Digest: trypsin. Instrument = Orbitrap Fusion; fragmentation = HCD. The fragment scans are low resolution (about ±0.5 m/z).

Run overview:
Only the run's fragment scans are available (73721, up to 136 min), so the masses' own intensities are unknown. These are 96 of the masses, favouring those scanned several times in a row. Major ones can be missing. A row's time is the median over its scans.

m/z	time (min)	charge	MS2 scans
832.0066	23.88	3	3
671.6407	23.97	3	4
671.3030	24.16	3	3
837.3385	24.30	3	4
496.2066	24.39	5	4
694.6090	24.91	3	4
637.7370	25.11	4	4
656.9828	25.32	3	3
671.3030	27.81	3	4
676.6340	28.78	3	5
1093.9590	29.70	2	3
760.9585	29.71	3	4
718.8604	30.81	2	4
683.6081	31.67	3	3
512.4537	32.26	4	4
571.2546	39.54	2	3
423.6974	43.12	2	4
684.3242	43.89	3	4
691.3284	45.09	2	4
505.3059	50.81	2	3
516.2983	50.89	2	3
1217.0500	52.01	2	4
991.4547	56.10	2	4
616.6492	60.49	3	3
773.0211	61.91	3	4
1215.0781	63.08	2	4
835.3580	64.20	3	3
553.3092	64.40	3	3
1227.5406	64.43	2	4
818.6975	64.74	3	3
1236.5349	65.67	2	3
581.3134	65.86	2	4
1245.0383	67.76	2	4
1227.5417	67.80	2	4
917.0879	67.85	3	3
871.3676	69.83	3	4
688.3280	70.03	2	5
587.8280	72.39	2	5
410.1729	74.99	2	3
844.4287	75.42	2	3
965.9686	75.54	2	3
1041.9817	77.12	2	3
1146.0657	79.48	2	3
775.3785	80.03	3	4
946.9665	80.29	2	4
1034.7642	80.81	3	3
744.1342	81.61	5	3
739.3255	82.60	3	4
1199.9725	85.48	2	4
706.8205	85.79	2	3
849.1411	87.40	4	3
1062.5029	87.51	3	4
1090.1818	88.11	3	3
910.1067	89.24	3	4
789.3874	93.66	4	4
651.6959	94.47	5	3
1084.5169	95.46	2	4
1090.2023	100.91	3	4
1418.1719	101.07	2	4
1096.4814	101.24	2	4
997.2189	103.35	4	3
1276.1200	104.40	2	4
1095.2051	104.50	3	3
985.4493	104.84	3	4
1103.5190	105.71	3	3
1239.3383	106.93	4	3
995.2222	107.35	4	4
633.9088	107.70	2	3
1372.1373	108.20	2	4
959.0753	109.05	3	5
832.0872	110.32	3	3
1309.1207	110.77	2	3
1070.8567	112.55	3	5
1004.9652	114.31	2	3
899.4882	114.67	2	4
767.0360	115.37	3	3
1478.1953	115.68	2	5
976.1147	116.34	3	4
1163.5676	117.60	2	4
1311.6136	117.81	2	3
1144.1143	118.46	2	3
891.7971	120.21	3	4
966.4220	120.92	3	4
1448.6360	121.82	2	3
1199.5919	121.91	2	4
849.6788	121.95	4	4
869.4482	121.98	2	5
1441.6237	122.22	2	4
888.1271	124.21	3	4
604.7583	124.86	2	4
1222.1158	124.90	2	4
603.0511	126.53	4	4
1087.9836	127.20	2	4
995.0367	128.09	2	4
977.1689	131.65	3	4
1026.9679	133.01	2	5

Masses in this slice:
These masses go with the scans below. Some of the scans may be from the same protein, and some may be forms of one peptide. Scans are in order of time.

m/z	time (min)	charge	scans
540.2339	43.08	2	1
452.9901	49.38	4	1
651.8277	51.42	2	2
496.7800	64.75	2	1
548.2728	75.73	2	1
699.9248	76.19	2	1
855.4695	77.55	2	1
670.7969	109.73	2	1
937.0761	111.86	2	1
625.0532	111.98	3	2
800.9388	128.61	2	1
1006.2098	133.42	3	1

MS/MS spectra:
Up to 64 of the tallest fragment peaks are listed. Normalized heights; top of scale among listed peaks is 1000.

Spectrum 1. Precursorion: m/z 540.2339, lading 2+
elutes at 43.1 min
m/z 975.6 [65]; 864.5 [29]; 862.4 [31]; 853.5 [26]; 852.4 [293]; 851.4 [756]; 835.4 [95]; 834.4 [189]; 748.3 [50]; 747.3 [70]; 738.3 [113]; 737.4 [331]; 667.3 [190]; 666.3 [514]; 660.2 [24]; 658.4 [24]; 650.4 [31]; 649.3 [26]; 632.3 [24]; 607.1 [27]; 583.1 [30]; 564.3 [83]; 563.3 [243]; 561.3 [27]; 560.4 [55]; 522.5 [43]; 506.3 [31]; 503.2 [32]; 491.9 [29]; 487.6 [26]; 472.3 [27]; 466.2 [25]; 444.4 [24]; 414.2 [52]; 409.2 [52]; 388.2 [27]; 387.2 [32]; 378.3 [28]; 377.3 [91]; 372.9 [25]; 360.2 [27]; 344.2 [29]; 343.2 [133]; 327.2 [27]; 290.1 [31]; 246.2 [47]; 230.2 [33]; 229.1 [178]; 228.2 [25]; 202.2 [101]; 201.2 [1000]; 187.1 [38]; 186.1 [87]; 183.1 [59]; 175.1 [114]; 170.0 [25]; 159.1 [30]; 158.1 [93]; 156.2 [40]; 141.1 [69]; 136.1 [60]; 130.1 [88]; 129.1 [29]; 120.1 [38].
Best hit: DINACGEMAR
Match probability: 90%
Alternative assignments: none found
Assigned peaks:
ion	m/z
y(1)-NH3	158.1
y(1)	175.1
a(2)	201.2
y(2)-H2O	228.2
b(2)	229.1
y(2)	246.2
b(3)	343.2
y(3)	377.3
y(3) M+1	378.3
b(4)	414.2
y(4)	506.3
y(5)	563.3
y(5) M+1	564.3
y(6)-NH3	649.3
y(6)	666.3
y(6) M+1	667.3
y(7)	737.4
y(7) M+1	738.3
b(8)	834.4
b(8) M+1	835.4
y(8)	851.4
y(8) M+1	852.4

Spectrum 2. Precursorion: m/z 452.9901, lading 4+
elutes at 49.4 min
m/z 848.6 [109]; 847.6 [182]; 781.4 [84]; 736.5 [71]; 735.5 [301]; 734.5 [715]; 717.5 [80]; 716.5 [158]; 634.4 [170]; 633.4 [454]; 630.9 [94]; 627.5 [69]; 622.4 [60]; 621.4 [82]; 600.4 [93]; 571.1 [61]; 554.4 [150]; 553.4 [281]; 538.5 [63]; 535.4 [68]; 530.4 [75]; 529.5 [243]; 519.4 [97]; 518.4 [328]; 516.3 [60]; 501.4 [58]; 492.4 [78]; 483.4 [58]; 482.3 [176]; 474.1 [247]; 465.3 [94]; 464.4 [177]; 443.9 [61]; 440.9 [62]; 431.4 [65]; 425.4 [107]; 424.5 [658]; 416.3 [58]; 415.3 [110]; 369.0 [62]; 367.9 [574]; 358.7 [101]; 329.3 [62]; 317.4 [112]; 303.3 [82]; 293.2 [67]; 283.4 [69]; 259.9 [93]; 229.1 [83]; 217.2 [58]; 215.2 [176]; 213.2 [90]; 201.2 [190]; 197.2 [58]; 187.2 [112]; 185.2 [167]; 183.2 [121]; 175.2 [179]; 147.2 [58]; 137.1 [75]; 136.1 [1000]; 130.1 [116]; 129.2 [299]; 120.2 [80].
Best hit: EIKEAYEVLTDSQKR
Match probability: 99%
Alternative assignments: none found
Assigned peaks:
ion	m/z
imm. Y	136.1
y(1)	175.2
a(2)	215.2
y(4)(2+)	259.9
y(2)	303.3
y(5)(2+)	317.4
b(6)(2+) or y(6)(2+)	367.9
y(7)-H2O(2+)	415.3
y(7)(2+)	424.5
y(3)	431.4
y(8)(2+)	474.1
y(4)-NH3	501.4
y(4)	518.4
y(4) M+1	519.4
b(9)-H2O(2+) or y(9)-H2O(2+)	529.5
b(5)-H2O	553.4
y(5)	633.4
y(5) M+1	634.4
b(6)-H2O or y(6)-H2O	716.5
y(6) or b(6)	734.5
y(7)	847.6
y(7) M+1	848.6

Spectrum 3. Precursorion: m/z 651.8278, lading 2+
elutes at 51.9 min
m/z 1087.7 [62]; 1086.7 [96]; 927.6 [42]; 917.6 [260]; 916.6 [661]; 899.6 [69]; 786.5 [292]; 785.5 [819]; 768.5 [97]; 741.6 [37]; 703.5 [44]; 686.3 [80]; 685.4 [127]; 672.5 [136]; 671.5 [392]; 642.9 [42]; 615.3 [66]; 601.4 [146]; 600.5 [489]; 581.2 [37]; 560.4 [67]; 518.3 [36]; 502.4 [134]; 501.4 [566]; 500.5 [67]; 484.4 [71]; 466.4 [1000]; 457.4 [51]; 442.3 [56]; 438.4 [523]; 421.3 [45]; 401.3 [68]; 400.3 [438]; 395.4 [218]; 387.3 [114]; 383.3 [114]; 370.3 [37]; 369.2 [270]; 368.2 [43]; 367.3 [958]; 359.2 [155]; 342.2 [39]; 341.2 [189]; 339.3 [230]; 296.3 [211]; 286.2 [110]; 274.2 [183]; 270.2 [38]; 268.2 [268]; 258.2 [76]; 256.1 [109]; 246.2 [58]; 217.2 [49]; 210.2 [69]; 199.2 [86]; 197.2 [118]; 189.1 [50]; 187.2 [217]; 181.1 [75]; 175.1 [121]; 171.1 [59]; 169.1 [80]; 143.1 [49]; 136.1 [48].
Best hit: ESGLMNAVTPQR
Match probability: 99%
Alternative assignments: none found
Assigned peaks:
ion	m/z
y(1)	175.1
a(2)	189.1
b(2)-H2O	199.2
b(2)	217.2
a(3)	246.2
b(3)-H2O	256.1
b(3)	274.2
y(2)-NH3	286.2
a(4)	359.2
b(4)-H2O	369.2
y(3)-NH3	383.3
b(4)	387.3
y(3)	400.3
y(3) M+1	401.3
y(4)-NH3	484.4
y(4)	501.4
y(4) M+1	502.4
b(5)	518.3
y(5)	600.5
y(5) M+1	601.4
b(6)-NH3	615.3
precursor-H2O(2+)	642.9
y(6)	671.5
y(6) M+1	672.5
b(7)-H2O	685.4
b(7)	703.5
y(7)-NH3	768.5
y(7)	785.5
y(7) M+1	786.5
y(8)-NH3	899.6
y(8)	916.6
y(8) M+1	917.6
y(10)	1086.7
y(10) M+1	1087.7

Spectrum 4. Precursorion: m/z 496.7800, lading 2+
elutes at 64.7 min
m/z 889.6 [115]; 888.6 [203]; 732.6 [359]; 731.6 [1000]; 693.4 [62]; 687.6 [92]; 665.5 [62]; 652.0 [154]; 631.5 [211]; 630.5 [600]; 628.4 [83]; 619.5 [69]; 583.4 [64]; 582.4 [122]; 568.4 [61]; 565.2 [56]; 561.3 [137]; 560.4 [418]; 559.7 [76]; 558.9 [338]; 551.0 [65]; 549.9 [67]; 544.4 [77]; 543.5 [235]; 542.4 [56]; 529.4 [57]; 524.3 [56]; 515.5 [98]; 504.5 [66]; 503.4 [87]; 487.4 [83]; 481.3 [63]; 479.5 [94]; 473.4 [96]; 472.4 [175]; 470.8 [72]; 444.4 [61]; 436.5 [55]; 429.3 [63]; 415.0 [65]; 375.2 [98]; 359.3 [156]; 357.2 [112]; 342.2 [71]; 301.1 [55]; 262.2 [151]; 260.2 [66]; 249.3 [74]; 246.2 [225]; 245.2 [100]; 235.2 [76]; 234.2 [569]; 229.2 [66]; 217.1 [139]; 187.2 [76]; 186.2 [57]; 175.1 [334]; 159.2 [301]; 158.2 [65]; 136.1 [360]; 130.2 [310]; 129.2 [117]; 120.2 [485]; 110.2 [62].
Best hit: NFTSALLAR
Match probability: 99%
Alternative assignments: none found
Assigned peaks:
ion	m/z
imm. F	120.2
y(1)-NH3	158.2
y(1)	175.1
y(2)-NH3	229.2
a(2)	234.2
b(2)-NH3	245.2
y(2)	246.2
b(2)	262.2
y(3)-NH3	342.2
y(3)	359.3
y(4)	472.4
y(5)	543.5
y(5) M+1	544.4
y(6)	630.5
y(6) M+1	631.5
y(7)	731.6
y(7) M+1	732.6

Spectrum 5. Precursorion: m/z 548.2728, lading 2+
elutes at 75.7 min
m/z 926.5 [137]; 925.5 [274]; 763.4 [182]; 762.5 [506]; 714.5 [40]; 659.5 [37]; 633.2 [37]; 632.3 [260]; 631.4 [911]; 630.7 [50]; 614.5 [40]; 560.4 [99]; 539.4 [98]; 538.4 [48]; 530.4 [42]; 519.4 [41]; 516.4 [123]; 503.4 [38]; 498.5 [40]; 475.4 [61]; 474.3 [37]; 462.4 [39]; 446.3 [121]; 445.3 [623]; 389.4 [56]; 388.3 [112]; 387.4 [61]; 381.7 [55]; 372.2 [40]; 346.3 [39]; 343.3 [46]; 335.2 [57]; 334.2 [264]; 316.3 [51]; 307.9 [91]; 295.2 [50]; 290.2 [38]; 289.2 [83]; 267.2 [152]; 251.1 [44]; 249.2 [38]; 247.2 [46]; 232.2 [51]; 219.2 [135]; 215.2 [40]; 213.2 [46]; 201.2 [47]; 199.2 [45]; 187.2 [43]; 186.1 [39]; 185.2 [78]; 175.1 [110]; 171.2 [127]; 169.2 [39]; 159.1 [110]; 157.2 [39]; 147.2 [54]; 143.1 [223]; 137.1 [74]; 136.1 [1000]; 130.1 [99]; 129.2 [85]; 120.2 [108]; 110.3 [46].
Best hit: GLYMWGGVGR
Match probability: 99%
Alternative assignments: none found
Assigned peaks:
ion	m/z
imm. Y	136.1
a(2)	143.1
y(1)-H2O	157.2
imm. W	159.1
b(2)	171.2
y(1)	175.1
y(2)-NH3	215.2
y(2)	232.2
b(3)	334.2
y(4)	388.3
y(5)	445.3
y(5) M+1	446.3
precursor-H2O(2+)	539.4
y(6)-NH3	614.5
y(6)	631.4
y(6) M+1	632.3
y(7)	762.5
y(7) M+1	763.4
y(8)	925.5
y(8) M+1	926.5

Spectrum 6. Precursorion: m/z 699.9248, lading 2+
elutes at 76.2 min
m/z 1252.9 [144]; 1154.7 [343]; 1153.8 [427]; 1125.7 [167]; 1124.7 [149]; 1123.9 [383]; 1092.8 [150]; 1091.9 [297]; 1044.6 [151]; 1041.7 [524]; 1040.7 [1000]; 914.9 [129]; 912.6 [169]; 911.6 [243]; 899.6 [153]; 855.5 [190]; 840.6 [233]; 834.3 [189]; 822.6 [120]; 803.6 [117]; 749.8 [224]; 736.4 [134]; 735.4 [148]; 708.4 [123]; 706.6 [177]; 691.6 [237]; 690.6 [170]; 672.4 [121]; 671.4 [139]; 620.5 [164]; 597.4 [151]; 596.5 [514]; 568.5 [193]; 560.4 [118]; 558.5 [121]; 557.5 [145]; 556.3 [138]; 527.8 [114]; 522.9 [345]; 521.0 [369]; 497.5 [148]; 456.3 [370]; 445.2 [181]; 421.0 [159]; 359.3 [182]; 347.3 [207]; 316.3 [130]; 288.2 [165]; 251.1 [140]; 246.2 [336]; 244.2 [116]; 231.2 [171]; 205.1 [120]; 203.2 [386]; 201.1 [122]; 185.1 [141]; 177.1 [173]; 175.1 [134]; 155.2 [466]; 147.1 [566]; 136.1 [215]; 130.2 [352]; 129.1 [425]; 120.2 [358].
Best hit: RIVQVPFAELVK
Match probability: 99%
Alternative assignments: none found
Assigned peaks:
ion	m/z
imm. F	120.2
a(1)	129.1
y(1)	147.1
y(2)	246.2
b(6)(2+)	347.3
y(3)	359.3
b(7)(2+)	421.0
b(8)(2+)	456.3
b(4)	497.5
b(9)(2+)	521.0
a(5) or b(10)-H2O(2+)	568.5
b(5)	596.5
b(5) M+1	597.4
y(6)	706.6
y(7)	803.6
b(7)-H2O	822.6
b(7)	840.6
b(8)	911.6
b(8) M+1	912.6
b(9)	1040.7
b(9) M+1	1041.7
a(10)	1125.7
b(10)	1153.8
b(10) M+1	1154.7
b(11)	1252.9

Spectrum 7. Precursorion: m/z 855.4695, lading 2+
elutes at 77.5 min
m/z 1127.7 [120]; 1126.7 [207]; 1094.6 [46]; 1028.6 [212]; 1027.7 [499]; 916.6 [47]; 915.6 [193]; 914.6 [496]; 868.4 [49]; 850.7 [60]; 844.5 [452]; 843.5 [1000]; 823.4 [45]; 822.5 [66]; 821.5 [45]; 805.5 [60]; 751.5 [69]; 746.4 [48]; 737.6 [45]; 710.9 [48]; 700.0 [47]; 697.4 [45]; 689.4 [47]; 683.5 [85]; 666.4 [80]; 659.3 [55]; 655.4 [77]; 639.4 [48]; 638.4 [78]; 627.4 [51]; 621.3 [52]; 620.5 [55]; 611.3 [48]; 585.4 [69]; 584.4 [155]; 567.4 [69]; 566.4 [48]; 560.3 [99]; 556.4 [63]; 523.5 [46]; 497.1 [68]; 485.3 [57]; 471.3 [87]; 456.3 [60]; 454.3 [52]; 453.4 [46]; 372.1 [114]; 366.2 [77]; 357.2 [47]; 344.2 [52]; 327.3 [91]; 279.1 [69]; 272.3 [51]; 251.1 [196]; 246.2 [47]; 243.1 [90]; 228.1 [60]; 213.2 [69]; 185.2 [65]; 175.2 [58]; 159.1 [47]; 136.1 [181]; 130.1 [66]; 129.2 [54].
Best hit: VLNQEVLAPGAAFQPR
Match probability: 98%
Alternative assignments: none found
Assigned peaks:
ion	m/z
y(1)	175.2
a(2)	185.2
b(2)	213.2
y(2)	272.3
b(3)	327.3
a(5)	556.4
b(5)-H2O	566.4
b(5)-NH3	567.4
b(5)	584.4
b(5) M+1	585.4
a(6)	655.4
b(6)-NH3	666.4
b(6)	683.5
y(6)	689.4
y(7)	746.4
y(8)	843.5
y(8) M+1	844.5
y(9)	914.6
y(9) M+1	915.6
y(10)	1027.7
y(10) M+1	1028.6
y(11)	1126.7
y(11) M+1	1127.7

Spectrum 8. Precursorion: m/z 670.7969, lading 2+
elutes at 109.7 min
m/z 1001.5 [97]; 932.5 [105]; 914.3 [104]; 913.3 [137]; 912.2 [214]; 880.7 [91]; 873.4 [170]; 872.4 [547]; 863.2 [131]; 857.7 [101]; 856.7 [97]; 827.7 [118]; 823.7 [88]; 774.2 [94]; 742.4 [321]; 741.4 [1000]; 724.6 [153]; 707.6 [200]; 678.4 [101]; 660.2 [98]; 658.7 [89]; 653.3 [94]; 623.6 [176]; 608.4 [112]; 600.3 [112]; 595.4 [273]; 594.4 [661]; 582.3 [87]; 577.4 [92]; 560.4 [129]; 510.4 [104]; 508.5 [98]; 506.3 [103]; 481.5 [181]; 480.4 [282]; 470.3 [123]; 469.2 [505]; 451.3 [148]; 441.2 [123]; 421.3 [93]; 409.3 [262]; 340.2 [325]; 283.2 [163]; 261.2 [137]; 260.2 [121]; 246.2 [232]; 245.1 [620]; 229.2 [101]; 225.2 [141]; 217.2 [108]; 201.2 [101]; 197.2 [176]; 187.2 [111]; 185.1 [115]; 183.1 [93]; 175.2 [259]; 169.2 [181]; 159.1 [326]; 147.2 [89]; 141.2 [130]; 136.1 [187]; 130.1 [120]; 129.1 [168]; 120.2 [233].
Best hit: (pyro)-QIDEMFNAYAR
Match probability: 99%
Alternative assignments: none found
Assigned peaks:
ion	m/z
imm. F	120.2
imm. Y	136.1
y(1)	175.2
a(2)	197.2
b(2)	225.2
y(2)-NH3	229.2
y(2)	246.2
b(3)	340.2
y(3)	409.3
a(4)	441.2
b(4)-H2O	451.3
b(4)	469.2
b(4) M+1	470.3
y(4)	480.4
y(5)-NH3	577.4
b(5)-H2O	582.3
y(5)	594.4
y(5) M+1	595.4
b(5)	600.3
y(6)	741.4
y(6) M+1	742.4
y(7)	872.4
y(7) M+1	873.4
b(8)	932.5
y(8)	1001.5

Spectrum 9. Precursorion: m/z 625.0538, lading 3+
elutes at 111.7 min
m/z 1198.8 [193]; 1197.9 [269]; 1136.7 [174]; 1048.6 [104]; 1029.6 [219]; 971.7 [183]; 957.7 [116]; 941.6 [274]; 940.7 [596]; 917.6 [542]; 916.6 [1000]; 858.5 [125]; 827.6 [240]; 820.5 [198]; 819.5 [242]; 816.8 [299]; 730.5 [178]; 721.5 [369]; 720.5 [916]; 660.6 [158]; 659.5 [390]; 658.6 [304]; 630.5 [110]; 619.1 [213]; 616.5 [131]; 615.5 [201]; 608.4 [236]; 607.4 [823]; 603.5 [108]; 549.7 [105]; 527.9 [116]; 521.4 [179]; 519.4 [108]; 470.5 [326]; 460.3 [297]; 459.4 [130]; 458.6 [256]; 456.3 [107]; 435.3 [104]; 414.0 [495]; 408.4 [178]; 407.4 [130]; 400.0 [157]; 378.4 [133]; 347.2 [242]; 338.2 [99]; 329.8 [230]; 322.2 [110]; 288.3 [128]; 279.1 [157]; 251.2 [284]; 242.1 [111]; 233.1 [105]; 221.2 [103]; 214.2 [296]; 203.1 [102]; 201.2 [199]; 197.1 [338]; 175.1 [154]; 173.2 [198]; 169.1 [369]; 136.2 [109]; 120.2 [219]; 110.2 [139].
Best hit: QLLALHPALPVLFLTAR
Match probability: 99%
Alternative assignments: none found
Assigned peaks:
ion	m/z
imm. H	110.2
imm. F	120.2
y(1)	175.1
a(2)	214.2
b(2)	242.1
b(3)-NH3	338.2
y(3)	347.2
b(4)-H2O	408.4
b(8)-H2O(2+)	414.0
y(4)	460.3
b(9)-H2O(2+)	470.5
b(5)-H2O	521.4
b(10)(2+)	527.9
y(5)	607.4
y(5) M+1	608.4
precursor-H2O(3+)	619.1
y(6)	720.5
y(6) M+1	721.5
y(15)(2+)	816.8
y(7)	819.5
y(8)	916.6
y(8) M+1	917.6
b(9)	957.7
y(9)	1029.6
y(11)	1197.9
y(11) M+1	1198.8

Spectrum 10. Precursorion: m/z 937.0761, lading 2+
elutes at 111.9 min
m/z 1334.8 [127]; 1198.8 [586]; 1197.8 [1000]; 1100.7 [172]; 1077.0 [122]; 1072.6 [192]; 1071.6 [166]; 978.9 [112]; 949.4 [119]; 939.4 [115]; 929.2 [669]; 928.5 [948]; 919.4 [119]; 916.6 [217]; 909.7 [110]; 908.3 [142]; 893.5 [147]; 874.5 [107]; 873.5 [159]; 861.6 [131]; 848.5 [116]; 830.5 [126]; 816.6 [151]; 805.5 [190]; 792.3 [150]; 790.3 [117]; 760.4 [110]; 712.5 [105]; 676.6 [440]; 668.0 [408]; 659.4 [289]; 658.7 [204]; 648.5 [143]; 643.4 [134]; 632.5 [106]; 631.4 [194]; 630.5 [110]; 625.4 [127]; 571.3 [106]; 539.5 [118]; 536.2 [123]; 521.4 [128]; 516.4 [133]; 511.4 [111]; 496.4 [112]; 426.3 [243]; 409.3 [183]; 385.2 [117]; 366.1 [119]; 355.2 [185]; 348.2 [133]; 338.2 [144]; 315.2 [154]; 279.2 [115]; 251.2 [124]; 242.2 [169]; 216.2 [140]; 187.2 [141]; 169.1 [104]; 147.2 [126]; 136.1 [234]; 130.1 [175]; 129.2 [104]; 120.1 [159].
The same neutral mass as scan 9, in a different charge state and at about the same time. Shared peaks include that scan's b(2), y(8) and y(11).
Best hit: QLLALHPALPVLFLTAR
Match probability: 99%
Alternative assignments: none found
Assigned peaks:
ion	m/z
imm. F	120.1
b(2)	242.2
b(3)-NH3	338.2
b(3)	355.2
b(4)-NH3	409.3
b(4)	426.3
a(5)	511.4
b(5)-H2O	521.4
b(5)	539.5
a(6)	648.5
b(6)-NH3	659.4
y(12)(2+)	668.0
b(6)	676.6
y(15)(2+) or a(8)	816.6
y(8)	916.6
precursor-H2O(2+)	928.5
y(10)	1100.7
y(11)	1197.8
y(11) M+1	1198.8
y(12)	1334.8

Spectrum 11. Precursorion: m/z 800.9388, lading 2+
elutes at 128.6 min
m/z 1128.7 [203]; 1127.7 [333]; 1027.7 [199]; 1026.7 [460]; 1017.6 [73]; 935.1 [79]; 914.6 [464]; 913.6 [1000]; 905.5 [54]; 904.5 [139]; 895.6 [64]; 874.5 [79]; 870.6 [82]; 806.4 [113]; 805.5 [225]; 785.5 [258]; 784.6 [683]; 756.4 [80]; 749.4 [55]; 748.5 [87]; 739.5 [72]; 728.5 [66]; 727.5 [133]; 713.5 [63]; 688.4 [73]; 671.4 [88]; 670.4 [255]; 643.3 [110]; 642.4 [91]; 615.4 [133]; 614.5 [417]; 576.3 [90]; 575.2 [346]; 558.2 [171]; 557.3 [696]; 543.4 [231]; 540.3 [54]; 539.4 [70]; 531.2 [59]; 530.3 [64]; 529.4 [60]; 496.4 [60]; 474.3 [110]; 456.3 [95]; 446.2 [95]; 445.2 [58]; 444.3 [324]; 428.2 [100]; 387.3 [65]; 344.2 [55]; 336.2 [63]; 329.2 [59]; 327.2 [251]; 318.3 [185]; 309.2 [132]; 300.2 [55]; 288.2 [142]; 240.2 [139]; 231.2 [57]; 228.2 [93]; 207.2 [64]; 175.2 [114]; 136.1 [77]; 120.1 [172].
Best hit: (pyro)-QQSFTIEGLAVGVIR
Match probability: 99%
Alternative assignments: none found
Assigned peaks:
ion	m/z
imm. F	120.1
y(1)	175.2
b(2)	240.2
y(2)	288.2
b(3)-H2O	309.2
b(3)	327.2
y(3)	387.3
y(4)	444.3
y(4) M+1	445.2
a(4)	446.2
b(4)-H2O	456.3
b(4)	474.3
y(5)	543.4
b(5)-H2O	557.3
b(5)	575.2
b(5) M+1	576.3
y(6)	614.5
y(6) M+1	615.4
b(6)-H2O	670.4
b(6)	688.4
y(7)	727.5
y(7) M+1	728.5
y(8)	784.6
y(8) M+1	785.5
b(8)	874.5
y(9)-H2O	895.6
y(9)	913.6
y(9) M+1	914.6
y(10)	1026.7
y(10) M+1	1027.7
y(11)	1127.7
y(11) M+1	1128.7

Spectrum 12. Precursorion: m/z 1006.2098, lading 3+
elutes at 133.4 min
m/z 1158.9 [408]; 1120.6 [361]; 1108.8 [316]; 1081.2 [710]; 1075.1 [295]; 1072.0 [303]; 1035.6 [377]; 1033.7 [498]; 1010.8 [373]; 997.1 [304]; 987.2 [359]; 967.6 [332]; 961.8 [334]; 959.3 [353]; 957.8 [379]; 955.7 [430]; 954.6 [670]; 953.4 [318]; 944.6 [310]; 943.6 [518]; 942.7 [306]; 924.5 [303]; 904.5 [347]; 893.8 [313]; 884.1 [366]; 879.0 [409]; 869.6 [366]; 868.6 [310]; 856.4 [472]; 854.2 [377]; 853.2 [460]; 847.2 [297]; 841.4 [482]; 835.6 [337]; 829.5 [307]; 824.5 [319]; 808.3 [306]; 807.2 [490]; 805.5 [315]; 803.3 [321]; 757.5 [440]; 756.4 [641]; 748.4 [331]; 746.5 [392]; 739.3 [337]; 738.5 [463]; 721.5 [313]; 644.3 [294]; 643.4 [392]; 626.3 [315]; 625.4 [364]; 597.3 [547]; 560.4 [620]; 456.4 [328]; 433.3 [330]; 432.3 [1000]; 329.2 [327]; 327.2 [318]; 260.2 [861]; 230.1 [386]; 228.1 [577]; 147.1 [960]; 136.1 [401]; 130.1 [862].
Best hit: LNEVDLVLHSLEQITVTKQPN(deam)GDVIIQ
Match probability: 75%
Alternative assignments: none found
Assigned peaks:
ion	m/z
y(1)	147.1
b(2)	228.1
y(2)	260.2
a(3)	329.2
b(15)(2+)	853.2
y(8)	856.4
b(9)	1033.7
b(19)(2+)	1081.2
b(10)	1120.6

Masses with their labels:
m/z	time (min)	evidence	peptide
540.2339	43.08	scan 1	DINACGEMAR
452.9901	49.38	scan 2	EIKEAYEVLTDSQKR
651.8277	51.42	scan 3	ESGLMNAVTPQR
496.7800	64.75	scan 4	NFTSALLAR
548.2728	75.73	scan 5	GLYMWGGVGR
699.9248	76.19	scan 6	RIVQVPFAELVK
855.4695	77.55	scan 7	VLNQEVLAPGAAFQPR
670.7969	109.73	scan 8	(pyro)-QIDEMFNAYAR
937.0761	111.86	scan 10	QLLALHPALPVLFLTAR
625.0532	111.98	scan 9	QLLALHPALPVLFLTAR
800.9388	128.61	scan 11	(pyro)-QQSFTIEGLAVGVIR
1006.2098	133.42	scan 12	LNEVDLVLHSLEQITVTKQPN(deam)GDVIIQ (uncertain)